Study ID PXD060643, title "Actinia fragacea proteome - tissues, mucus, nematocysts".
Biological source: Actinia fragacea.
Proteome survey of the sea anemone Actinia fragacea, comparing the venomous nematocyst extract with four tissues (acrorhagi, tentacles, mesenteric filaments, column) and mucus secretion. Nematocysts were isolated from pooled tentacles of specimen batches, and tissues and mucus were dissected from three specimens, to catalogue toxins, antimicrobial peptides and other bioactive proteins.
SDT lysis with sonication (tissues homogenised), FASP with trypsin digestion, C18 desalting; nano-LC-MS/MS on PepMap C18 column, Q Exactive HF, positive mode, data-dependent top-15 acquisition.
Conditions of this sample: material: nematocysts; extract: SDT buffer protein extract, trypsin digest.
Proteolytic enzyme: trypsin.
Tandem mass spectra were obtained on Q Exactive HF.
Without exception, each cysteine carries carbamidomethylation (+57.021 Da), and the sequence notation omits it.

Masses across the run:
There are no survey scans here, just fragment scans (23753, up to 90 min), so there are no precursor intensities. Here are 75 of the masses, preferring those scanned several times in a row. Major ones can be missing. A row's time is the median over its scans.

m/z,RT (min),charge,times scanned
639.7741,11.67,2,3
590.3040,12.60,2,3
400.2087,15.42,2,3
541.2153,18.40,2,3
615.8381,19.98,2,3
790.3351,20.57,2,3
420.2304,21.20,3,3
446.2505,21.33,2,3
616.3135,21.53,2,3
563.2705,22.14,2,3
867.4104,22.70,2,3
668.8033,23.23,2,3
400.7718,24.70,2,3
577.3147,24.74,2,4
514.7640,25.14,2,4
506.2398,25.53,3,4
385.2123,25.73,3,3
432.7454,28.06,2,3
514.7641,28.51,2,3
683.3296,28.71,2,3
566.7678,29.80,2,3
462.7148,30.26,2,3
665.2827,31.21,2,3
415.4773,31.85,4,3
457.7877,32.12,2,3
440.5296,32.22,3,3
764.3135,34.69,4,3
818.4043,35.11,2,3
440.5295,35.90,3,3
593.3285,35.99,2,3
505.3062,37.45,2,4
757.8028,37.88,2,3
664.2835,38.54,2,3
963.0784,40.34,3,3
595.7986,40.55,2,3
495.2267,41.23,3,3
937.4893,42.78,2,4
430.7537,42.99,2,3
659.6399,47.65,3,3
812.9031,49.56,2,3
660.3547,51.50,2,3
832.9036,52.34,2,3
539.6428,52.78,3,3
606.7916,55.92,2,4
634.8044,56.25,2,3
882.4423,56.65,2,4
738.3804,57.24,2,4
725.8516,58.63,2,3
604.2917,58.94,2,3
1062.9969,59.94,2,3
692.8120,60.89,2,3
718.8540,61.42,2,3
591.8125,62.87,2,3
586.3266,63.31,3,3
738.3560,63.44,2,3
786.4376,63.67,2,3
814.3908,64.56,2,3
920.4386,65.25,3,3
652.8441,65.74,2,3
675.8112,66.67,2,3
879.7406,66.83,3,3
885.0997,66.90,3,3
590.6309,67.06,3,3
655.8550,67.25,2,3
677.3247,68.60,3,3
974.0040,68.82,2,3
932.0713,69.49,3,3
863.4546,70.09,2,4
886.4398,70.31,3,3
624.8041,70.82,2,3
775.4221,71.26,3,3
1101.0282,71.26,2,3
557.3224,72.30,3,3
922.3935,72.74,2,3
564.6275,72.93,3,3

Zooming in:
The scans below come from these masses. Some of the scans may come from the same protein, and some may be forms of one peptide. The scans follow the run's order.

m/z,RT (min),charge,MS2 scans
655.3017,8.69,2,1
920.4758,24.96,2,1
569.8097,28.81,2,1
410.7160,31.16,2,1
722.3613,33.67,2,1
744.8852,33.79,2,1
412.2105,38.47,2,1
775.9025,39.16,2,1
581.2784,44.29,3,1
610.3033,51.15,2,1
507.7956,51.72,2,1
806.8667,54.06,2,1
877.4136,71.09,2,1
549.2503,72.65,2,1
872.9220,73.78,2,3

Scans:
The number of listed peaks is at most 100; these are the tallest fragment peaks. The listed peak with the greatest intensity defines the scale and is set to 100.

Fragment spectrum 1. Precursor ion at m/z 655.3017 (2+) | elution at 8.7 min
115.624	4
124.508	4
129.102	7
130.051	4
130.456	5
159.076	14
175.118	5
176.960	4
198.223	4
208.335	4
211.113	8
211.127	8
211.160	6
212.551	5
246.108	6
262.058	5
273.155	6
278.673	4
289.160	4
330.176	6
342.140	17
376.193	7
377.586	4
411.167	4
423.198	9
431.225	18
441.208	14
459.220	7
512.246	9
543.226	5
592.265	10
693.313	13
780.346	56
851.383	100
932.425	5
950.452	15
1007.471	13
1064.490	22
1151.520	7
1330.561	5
Fragment matches:
mz,ion
159.08,b2
175.12,y1
246.11,b3
289.16,y2
342.14,b5-H2O
376.19,y3
431.23,a6
441.21,b6-H2O
459.22,b6
512.25,b7-H2O
592.27,y5
693.31,y6
780.35,y7
851.38,y8
950.45,y9
1007.47,y10
1064.49,y11
1151.52,y12
Possible peptides: {"TGSGGVASTSESNR": 0.99}
Source protein: Splicing factor 3A subunit 2 (LOC116297326, A0A6P8HYF8, Actinia tenebrosa)

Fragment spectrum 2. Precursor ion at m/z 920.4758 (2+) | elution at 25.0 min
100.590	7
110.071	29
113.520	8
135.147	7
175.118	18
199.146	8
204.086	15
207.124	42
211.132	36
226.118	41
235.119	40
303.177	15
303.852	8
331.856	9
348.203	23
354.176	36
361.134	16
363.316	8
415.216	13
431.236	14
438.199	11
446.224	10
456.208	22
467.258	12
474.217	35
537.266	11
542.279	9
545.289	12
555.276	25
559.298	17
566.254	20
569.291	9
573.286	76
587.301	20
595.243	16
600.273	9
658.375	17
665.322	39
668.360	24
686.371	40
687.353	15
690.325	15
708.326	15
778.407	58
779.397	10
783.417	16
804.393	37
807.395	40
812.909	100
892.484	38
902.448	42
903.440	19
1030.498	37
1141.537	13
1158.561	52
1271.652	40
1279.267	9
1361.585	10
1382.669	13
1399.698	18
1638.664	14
Fragment matches:
mz,ion
175.12,y1
303.18,y2
354.18,int(PQQ)
431.24,y3
467.26,int(PQQL)
542.28,y4-NH3
559.30,y4
687.35,y5
804.39,y13-NH3++
812.91,y13++
902.45,y7
1030.50,y8
1141.54,y9-NH3
1158.56,y9
1271.65,y10
1382.67,y11-NH3
1399.70,y11
Possible peptides: {"LTPQQLQQSQQQQQR via the M+1 peak": 0.99}
Source protein: Splicing factor 3A subunit 2 (LOC116297326, A0A6P8HYF8, Actinia tenebrosa)

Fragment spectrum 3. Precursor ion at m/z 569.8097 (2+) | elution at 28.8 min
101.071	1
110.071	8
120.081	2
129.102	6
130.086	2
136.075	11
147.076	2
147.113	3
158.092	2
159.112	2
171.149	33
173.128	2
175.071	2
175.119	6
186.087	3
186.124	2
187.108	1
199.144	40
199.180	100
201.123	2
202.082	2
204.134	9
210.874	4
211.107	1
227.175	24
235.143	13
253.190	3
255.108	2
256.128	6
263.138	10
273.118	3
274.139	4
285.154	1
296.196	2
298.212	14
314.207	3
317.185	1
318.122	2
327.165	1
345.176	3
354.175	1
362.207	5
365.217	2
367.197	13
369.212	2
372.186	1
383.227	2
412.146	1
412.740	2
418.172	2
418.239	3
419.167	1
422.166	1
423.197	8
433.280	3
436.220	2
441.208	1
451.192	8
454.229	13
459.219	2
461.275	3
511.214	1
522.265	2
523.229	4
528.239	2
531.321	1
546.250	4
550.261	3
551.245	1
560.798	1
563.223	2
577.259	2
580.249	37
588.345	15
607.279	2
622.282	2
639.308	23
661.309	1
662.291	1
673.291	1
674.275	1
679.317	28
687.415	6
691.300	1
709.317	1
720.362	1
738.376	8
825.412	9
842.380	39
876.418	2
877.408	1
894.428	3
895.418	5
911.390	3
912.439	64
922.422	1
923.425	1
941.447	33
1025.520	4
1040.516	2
Fragment matches:
mz,ion
129.10,y1-H2O
130.09,y1-NH3
136.08,immonium Y
147.08,int(SS-CO)
147.11,y1
158.09,int(AN-CO)
173.13,int(IS-CO)
175.07,int(SS)
186.09,int(AN)
186.12,y2-H2O
187.11,y2-NH3
199.18,a2
201.12,int(IS)
202.08,int(NS)
204.13,y2
227.18,b2
255.11,int(ANS-H2O)
256.13,int(SSV-H2O)
273.12,int(ANS)
274.14,int(SSV)
285.15,int(VAN)
296.20,b3-H2O
314.21,b3
345.18,int(SSVA)
367.20,y3
372.19,int(SVAN)
383.23,b4-H2O
422.17,int(NSYG)
436.22,y4-H2O
454.23,y4
550.26,y5-H2O
551.25,y5-NH3
560.80,precursor-H2O++
622.28,y6-NH3
639.31,y6
720.36,y7-H2O
738.38,y7
825.41,y8
894.43,y9-H2O
895.42,y9-NH3
912.44,y9
1025.52,y10
Possible peptides: {"LISSVANSYGK": 0.99}
Source protein: Oligomycin sensitivity conferral protein (LOC116305289, A0A6P8IVB4, Actinia tenebrosa)

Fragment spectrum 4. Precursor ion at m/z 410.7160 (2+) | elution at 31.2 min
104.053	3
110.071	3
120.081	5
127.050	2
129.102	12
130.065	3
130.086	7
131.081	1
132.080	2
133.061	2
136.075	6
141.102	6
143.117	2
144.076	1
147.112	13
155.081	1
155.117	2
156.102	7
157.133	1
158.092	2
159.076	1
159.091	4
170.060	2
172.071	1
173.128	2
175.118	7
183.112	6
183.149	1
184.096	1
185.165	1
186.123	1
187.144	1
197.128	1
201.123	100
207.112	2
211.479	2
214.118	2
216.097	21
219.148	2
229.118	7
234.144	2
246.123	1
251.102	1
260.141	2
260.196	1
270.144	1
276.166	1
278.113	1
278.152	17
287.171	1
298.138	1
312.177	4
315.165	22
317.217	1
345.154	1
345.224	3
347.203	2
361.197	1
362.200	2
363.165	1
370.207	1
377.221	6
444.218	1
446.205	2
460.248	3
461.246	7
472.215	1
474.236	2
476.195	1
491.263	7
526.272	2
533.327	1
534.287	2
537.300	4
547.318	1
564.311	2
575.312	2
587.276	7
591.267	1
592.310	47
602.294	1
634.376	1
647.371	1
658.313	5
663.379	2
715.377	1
Fragment matches:
mz,ion
104.05,immonium M
129.10,y1-H2O
130.09,y1-NH3
147.11,y1
186.12,int(NV-CO)
201.12,a2
214.12,int(NV)
216.10,int(TN)
229.12,b2
260.14,y2-H2O
278.15,y2
315.17,int(TNV)
377.22,y3
446.21,int(TNVM)
474.24,y4-NH3
491.26,y4
592.31,y5
Possible peptides: {"DITNVMK": 0.95}
Source protein: Oligomycin sensitivity conferral protein (LOC116305289, A0A6P8IVB4, Actinia tenebrosa)

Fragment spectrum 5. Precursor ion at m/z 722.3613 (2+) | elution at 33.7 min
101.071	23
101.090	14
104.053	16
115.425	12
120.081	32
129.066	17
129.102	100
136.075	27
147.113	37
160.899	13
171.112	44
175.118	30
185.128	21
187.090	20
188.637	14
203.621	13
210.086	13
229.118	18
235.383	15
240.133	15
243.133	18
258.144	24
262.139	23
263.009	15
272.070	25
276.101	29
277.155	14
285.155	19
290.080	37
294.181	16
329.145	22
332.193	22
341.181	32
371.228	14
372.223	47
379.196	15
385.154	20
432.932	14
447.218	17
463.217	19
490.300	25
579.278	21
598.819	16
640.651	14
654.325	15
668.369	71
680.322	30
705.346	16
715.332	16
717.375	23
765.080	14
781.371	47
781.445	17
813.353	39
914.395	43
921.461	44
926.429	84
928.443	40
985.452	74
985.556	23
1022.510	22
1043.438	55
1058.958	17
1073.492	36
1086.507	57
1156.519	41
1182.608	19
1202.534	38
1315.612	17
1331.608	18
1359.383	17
Fragment matches:
mz,ion
101.07,immonium Q
120.08,immonium F
175.12,y1
371.23,b3
715.33,y6
926.43,y8
1073.49,y9
1202.53,y10
1315.61,y11
Possible peptides: {"KIEFPNPDQEAR": 0.90}
Source protein: 26S proteasome regulatory subunit 6A-B (LOC116301802, A0A6P8IK18, Actinia tenebrosa)

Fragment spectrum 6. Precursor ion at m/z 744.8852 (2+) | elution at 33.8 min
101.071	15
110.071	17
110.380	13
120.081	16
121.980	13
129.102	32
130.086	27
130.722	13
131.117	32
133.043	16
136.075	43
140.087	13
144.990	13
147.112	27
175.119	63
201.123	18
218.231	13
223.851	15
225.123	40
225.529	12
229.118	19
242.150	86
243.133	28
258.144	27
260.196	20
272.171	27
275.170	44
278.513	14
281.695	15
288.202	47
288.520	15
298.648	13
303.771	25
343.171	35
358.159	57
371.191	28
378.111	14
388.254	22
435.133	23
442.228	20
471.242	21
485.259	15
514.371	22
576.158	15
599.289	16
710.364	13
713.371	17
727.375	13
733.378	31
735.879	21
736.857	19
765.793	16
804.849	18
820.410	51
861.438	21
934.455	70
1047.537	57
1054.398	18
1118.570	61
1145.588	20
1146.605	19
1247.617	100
Fragment matches:
mz,ion
101.07,immonium Q
175.12,y1
225.12,b2-NH3
242.15,b2
288.20,y2
371.19,b3
442.23,b4
733.38,y6
735.88,precursor-H2O++
820.41,y7
934.46,y8
1047.54,y9
1118.57,y10
1247.62,y11
Possible peptides: {"LQEALNSSETQLR": 0.99}
Source protein: Centromere protein F-like (LOC116305814, A0A6P8IWA4, Actinia tenebrosa)

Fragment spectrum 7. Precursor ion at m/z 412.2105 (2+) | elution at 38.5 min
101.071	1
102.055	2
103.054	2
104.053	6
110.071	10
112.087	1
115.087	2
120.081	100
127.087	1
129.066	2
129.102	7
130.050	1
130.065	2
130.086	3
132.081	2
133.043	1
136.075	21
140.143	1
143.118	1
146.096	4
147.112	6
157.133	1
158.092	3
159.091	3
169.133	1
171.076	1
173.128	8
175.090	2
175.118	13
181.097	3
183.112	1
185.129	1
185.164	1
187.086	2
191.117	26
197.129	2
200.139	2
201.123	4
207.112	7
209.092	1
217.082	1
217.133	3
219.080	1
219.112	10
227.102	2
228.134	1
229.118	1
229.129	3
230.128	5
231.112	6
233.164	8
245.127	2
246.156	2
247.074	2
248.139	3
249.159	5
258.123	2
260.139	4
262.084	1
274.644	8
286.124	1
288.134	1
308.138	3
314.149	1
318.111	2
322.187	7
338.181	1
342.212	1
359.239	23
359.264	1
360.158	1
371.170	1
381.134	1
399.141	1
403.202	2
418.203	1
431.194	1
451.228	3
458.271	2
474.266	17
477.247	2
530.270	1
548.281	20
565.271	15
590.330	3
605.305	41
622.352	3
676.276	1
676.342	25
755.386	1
Fragment matches:
mz,ion
104.05,immonium M
112.09,immonium R-NH3
120.08,immonium F
157.13,int(IA-CO)
158.09,y1-NH3
175.12,y1
185.13,int(IA)
191.12,a2
201.12,int(DI-CO)
219.08,int(MD-CO)
219.11,b2
229.12,int(DI)
229.13,y2-NH3
246.16,y2
247.07,int(MD)
318.11,int(AMD)
342.21,y3-NH3
359.24,y3
360.16,int(MDI)
403.20,precursor-H2O++
431.19,int(AMDI)
474.27,y4
605.31,y5
676.34,y6
Possible peptides: {"FAMDIAR": 0.99}
Source protein: Integrin-linked protein kinase-like (LOC116295763, A0A6P8I3Q5, Actinia tenebrosa)

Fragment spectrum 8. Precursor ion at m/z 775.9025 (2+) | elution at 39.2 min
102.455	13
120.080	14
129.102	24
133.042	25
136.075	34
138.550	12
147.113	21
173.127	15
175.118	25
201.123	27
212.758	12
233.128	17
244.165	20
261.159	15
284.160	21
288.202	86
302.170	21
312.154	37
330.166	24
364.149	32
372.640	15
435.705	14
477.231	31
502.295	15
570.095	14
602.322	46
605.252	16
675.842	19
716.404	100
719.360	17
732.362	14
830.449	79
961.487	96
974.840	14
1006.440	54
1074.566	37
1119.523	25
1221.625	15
Fragment matches:
mz,ion
120.08,immonium F
173.13,a2
175.12,y1
201.12,b2
261.16,int(FL)
302.17,a3
312.15,b3-H2O
330.17,b3
364.15,int(SEF)
477.23,b4
602.32,y5-NH3
675.84,y11++
716.40,y6
719.36,y12++
830.45,y7
961.49,y8
1074.57,y9
1221.63,y10
Possible peptides: {"LSEFLMNPTTNKR": 0.99}
Source protein: Oligomycin sensitivity conferral protein (LOC116305289, A0A6P8IVB4, Actinia tenebrosa)

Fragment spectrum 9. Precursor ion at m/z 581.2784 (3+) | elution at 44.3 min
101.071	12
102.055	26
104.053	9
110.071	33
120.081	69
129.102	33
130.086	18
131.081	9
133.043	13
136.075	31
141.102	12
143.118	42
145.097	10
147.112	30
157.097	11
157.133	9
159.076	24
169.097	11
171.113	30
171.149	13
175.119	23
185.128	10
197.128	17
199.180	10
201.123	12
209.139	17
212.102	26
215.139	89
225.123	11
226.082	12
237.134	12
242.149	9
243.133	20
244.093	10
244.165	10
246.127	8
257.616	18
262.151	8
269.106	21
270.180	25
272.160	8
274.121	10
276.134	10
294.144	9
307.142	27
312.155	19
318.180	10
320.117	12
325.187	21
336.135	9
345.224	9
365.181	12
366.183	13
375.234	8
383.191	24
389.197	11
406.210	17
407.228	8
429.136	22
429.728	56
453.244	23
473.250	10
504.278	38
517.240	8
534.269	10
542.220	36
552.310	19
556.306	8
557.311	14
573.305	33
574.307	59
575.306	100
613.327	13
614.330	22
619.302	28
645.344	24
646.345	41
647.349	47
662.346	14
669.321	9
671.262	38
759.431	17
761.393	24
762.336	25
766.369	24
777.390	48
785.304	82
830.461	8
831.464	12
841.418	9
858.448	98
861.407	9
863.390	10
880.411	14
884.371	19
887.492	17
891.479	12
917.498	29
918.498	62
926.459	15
Fragment matches:
mz,ion
102.06,immonium E
104.05,immonium M
120.08,immonium F
175.12,y1
237.13,b4++
262.15,y2
375.23,y3
473.25,b4
504.28,y4
619.30,y5
762.34,b7
766.37,y6
861.41,b8
863.39,y7-NH3
880.41,y7
Possible peptides: {"KMNVSSDVNFDELSR via the M+1 peak": 0.90}
Source protein: 26S proteasome regulatory subunit 6A-B (LOC116301802, A0A6P8IK18, Actinia tenebrosa)

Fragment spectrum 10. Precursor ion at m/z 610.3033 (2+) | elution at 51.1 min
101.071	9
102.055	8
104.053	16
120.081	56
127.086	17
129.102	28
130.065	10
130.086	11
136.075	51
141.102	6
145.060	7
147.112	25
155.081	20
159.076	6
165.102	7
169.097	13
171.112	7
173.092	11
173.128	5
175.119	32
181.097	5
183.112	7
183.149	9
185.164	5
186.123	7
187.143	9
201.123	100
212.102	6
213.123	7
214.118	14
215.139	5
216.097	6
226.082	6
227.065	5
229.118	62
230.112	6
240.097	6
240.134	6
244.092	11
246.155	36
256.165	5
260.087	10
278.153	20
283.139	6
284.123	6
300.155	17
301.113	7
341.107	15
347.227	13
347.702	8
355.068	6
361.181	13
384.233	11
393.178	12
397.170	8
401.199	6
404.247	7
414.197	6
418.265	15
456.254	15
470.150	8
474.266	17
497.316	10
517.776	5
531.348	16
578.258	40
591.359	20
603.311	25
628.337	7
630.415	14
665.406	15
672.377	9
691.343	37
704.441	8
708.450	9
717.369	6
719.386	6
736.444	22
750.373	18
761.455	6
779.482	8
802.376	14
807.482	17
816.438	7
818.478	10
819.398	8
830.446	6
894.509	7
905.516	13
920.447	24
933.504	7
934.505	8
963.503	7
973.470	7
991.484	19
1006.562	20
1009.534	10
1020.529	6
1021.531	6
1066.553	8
Fragment matches:
mz,ion
101.07,immonium Q
104.05,immonium M
129.10,y1-H2O
130.09,y1-NH3
147.11,y1
201.12,a2
229.12,b2
278.15,y2
300.16,b3
301.11,int(GQD)
393.18,y3
401.20,b4
414.20,int(LGQD)
578.26,y5
691.34,y6
802.38,y7-NH3
819.40,y7
920.45,y8
973.47,y9-H2O
991.48,y9
Possible peptides: {"DLATQLGQDMK": 0.99}
Source protein: Integrin-linked protein kinase-like (LOC116295763, A0A6P8I3Q5, Actinia tenebrosa)
Another precursor seems to contribute: LNRLPAAASGDMVLATVK, 3+, precursor 609.68. Ions: y3 347.23, b3 384.23, y4 418.27, b4 497.32, y5 531.35, y6 630.42, b6 665.41, b7 736.44, y7 761.46, b8 807.48, b9 894.51, y9 933.50, y10 1020.53, b11 1066.55

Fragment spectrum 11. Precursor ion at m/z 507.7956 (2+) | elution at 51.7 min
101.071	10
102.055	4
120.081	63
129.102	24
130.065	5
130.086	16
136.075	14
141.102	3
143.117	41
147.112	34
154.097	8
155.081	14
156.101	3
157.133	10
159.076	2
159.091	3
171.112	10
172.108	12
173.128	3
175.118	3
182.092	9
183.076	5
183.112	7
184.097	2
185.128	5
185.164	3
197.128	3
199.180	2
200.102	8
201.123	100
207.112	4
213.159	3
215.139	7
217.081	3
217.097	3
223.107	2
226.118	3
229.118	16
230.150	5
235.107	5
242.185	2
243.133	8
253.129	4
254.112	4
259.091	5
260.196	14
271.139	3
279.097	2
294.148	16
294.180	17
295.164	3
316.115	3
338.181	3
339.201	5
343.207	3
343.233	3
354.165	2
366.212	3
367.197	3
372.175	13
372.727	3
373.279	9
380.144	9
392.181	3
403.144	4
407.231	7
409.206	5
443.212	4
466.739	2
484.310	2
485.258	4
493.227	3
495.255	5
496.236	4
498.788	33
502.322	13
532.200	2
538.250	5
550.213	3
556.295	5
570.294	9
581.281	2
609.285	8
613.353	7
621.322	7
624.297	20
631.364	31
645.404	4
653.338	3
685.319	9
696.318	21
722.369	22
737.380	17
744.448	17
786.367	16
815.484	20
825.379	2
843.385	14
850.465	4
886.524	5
Fragment matches:
mz,ion
101.07,a1
102.06,immonium E
129.10,y1-H2O
130.09,y1-NH3
147.11,y1
172.11,a2
182.09,b2-H2O
183.08,b2-NH3
200.10,b2
242.19,y2-H2O
253.13,b3-H2O
254.11,b3-NH3
260.20,y2
271.14,b3
354.17,int(LEE-H2O)
366.21,b4-H2O
367.20,b4-NH3
372.18,int(LEE)
372.73,y6++
373.28,y3
443.21,int(ALEE)
484.31,y4-H2O
485.26,int(LEEL)
495.26,b5-H2O
496.24,b5-NH3
498.79,precursor-H2O++
502.32,y4
613.35,y5-H2O
624.30,b6-H2O
631.36,y5
737.38,b7-H2O
744.45,y6
815.48,y7
850.47,b8-H2O
886.52,y8
Possible peptides: {"QAALEELLK": 0.99}
Source protein: Oligomycin sensitivity conferral protein (LOC116305289, A0A6P8IVB4, Actinia tenebrosa)
Another precursor seems to contribute: GLFSAEDFK, 2+, precursor 507.25. Ions: b2 171.11, y2 294.18, y3 409.21, y4 538.25, y5 609.29, y6 696.32, y7 843.39

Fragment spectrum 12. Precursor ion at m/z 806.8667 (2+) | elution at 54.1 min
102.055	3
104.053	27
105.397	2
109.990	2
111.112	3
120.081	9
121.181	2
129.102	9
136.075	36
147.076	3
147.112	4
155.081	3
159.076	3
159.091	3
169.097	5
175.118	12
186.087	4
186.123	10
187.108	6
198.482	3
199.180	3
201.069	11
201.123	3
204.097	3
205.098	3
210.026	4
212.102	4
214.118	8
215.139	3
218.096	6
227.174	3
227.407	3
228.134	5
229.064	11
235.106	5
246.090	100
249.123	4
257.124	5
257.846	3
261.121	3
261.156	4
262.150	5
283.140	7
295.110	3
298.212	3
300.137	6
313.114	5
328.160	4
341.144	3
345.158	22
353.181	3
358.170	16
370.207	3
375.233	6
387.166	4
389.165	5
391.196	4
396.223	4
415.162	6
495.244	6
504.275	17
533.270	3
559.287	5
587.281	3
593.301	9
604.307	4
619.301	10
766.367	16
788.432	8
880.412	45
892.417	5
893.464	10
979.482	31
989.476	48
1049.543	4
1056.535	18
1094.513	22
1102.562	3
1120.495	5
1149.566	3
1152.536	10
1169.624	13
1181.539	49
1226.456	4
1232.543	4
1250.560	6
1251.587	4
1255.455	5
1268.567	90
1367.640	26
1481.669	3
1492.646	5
Fragment matches:
mz,ion
102.06,immonium E
104.05,immonium M
120.08,immonium F
169.10,int(VS-H2O)
175.12,y1
186.12,int(NV-CO)
187.11,int(VS)
201.12,int(LS)
214.12,int(NV)
218.10,a2
229.06,b2-NH3
246.09,b2
262.15,y2
345.16,b3
375.23,y3
389.17,int(VSSD)
415.16,b4-NH3
504.28,y4
619.30,y5
766.37,y6
880.41,y7
979.48,y8
1094.51,y9
1181.54,y10
1250.56,y11-H2O
1268.57,y11
1367.64,y12
1481.67,y13
Possible peptides: {"MNVSSDVNFDELSR": 0.99}
Source protein: 26S proteasome regulatory subunit 6A-B (LOC116301802, A0A6P8IK18, Actinia tenebrosa)

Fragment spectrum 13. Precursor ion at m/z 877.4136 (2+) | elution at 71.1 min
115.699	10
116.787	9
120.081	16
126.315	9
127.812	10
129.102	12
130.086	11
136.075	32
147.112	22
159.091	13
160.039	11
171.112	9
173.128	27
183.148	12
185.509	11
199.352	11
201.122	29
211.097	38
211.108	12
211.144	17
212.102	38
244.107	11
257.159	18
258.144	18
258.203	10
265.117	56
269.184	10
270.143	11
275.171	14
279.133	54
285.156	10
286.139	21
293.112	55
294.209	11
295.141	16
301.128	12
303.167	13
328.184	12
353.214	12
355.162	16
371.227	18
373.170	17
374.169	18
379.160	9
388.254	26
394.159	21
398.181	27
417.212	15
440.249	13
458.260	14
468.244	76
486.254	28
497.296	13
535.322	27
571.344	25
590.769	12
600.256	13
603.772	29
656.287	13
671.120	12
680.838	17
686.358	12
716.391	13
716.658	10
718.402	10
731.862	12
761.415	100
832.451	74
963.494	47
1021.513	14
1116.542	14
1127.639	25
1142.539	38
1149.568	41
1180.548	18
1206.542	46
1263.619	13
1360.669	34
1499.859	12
Fragment matches:
mz,ion
120.08,immonium F
129.10,y1-H2O
130.09,y1-NH3
136.08,immonium Y
147.11,y1
159.09,immonium W
257.16,y2-H2O
258.14,y2-NH3
265.12,a2
275.17,y2
293.11,b2
371.23,y3-NH3
374.17,int(PEF)
388.25,y3
394.16,b3
398.18,int(PNW)
535.32,y4
600.26,int(PNWMA)
680.84,y11++
761.42,y6
832.45,y7
963.49,y8
1149.57,y9
1263.62,y10
1360.67,y11
Possible peptides: {"YETPNWMAPEFLQK": 0.99}
Source protein: Integrin-linked protein kinase-like (LOC116295763, A0A6P8I3Q5, Actinia tenebrosa)

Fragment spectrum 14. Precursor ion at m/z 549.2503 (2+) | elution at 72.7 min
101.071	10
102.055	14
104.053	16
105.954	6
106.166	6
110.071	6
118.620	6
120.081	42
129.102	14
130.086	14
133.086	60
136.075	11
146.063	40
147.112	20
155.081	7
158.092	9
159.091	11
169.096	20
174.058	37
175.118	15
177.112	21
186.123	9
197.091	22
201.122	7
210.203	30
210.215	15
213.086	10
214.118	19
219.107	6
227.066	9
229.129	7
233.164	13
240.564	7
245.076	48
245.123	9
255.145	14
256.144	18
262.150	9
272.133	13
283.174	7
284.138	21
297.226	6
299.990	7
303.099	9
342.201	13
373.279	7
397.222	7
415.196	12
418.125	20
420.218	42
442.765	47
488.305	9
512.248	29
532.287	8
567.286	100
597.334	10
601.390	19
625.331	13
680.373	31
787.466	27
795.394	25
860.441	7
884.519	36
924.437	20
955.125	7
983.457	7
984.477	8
Fragment matches:
mz,ion
102.06,immonium E
104.05,immonium M
120.08,immonium F
146.06,a1
158.09,y1-NH3
174.06,b1
175.12,y1
245.12,y2-NH3
262.15,y2
303.10,b2
418.13,b3
420.22,y4
567.29,y5
680.37,y6
795.39,y7
924.44,y8
Possible peptides: {"[+42.0106]-MEDIFSASR": 0.99}
Source protein: Integrin-linked protein kinase-like (LOC116295763, A0A6P8I3Q5, Actinia tenebrosa)

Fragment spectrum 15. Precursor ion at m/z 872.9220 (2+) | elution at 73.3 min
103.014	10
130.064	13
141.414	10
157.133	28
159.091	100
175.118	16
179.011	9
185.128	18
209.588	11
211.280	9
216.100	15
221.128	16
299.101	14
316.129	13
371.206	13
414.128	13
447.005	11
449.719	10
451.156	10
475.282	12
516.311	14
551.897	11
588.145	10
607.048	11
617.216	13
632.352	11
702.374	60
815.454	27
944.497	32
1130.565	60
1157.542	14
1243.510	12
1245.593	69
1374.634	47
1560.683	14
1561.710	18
Fragment matches:
mz,ion
157.13,a2
159.09,immonium W
175.12,y1
185.13,b2
316.13,int(WE)
371.21,b3
516.31,y4
702.37,y6
815.45,y7
944.50,y8
1130.57,y10
1245.59,y11
1374.63,y12
Possible peptides: {"AIWEDGEELGEEVLR": 0.99}
Source protein: 26S proteasome regulatory subunit 6A-B (LOC116301802, A0A6P8IK18, Actinia tenebrosa)

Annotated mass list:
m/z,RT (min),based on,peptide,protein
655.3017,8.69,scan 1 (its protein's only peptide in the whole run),TGSGGVASTSESNR,Splicing factor 3A subunit 2 (A0A6P8HYF8) (rests on one peptide)
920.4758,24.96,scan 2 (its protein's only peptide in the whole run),LTPQQLQQSQQQQQR via the M+1 peak,Splicing factor 3A subunit 2 (A0A6P8HYF8) (rests on one peptide)
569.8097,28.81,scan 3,LISSVANSYGK,Oligomycin sensitivity conferral protein (A0A6P8IVB4)
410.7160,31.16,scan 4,DITNVMK,Oligomycin sensitivity conferral protein (A0A6P8IVB4)
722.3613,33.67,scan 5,KIEFPNPDQEAR,26S proteasome regulatory subunit 6A-B (A0A6P8IK18)
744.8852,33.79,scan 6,LQEALNSSETQLR,Centromere protein F-like (A0A6P8IWA4)
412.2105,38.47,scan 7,FAMDIAR,Integrin-linked protein kinase-like (A0A6P8I3Q5)
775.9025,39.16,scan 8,LSEFLMNPTTNKR,Oligomycin sensitivity conferral protein (A0A6P8IVB4)
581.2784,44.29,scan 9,KMNVSSDVNFDELSR via the M+1 peak,26S proteasome regulatory subunit 6A-B (A0A6P8IK18)
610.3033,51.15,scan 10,DLATQLGQDMK,Integrin-linked protein kinase-like (A0A6P8I3Q5)
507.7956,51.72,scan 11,QAALEELLK,Oligomycin sensitivity conferral protein (A0A6P8IVB4)
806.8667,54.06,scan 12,MNVSSDVNFDELSR,26S proteasome regulatory subunit 6A-B (A0A6P8IK18)
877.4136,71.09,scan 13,YETPNWMAPEFLQK,Integrin-linked protein kinase-like (A0A6P8I3Q5)
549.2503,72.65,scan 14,[+42.0106]-MEDIFSASR,Integrin-linked protein kinase-like (A0A6P8I3Q5)
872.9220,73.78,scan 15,AIWEDGEELGEEVLR,26S proteasome regulatory subunit 6A-B (A0A6P8IK18)

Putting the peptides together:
- Scans 1 and 2: 2 peptides of Splicing factor 3A subunit 2 (LOC116297326, A0A6P8HYF8, Actinia tenebrosa). These scans cover residues 11-24 and 214-228 of its 258 residues.
- Scans 3, 4, 8 and 11: 4 peptides of Oligomycin sensitivity conferral protein (LOC116305289, A0A6P8IVB4, Actinia tenebrosa). These scans cover residues 81-93, 96-104, 127-137 and 211-217 of its 220 residues.
- Scans 5, 9, 12 and 15: 4 peptides of 26S proteasome regulatory subunit 6A-B (LOC116301802, A0A6P8IK18, Actinia tenebrosa). These scans cover residues 9-23, 340-351 and 361-375 of its 428 residues.
- Scans 7, 10, 13 and 14: 4 peptides of Integrin-linked protein kinase-like (LOC116295763, A0A6P8I3Q5, Actinia tenebrosa). These scans cover residues 1-9, 150-160, 294-300 and 347-360 of its 448 residues.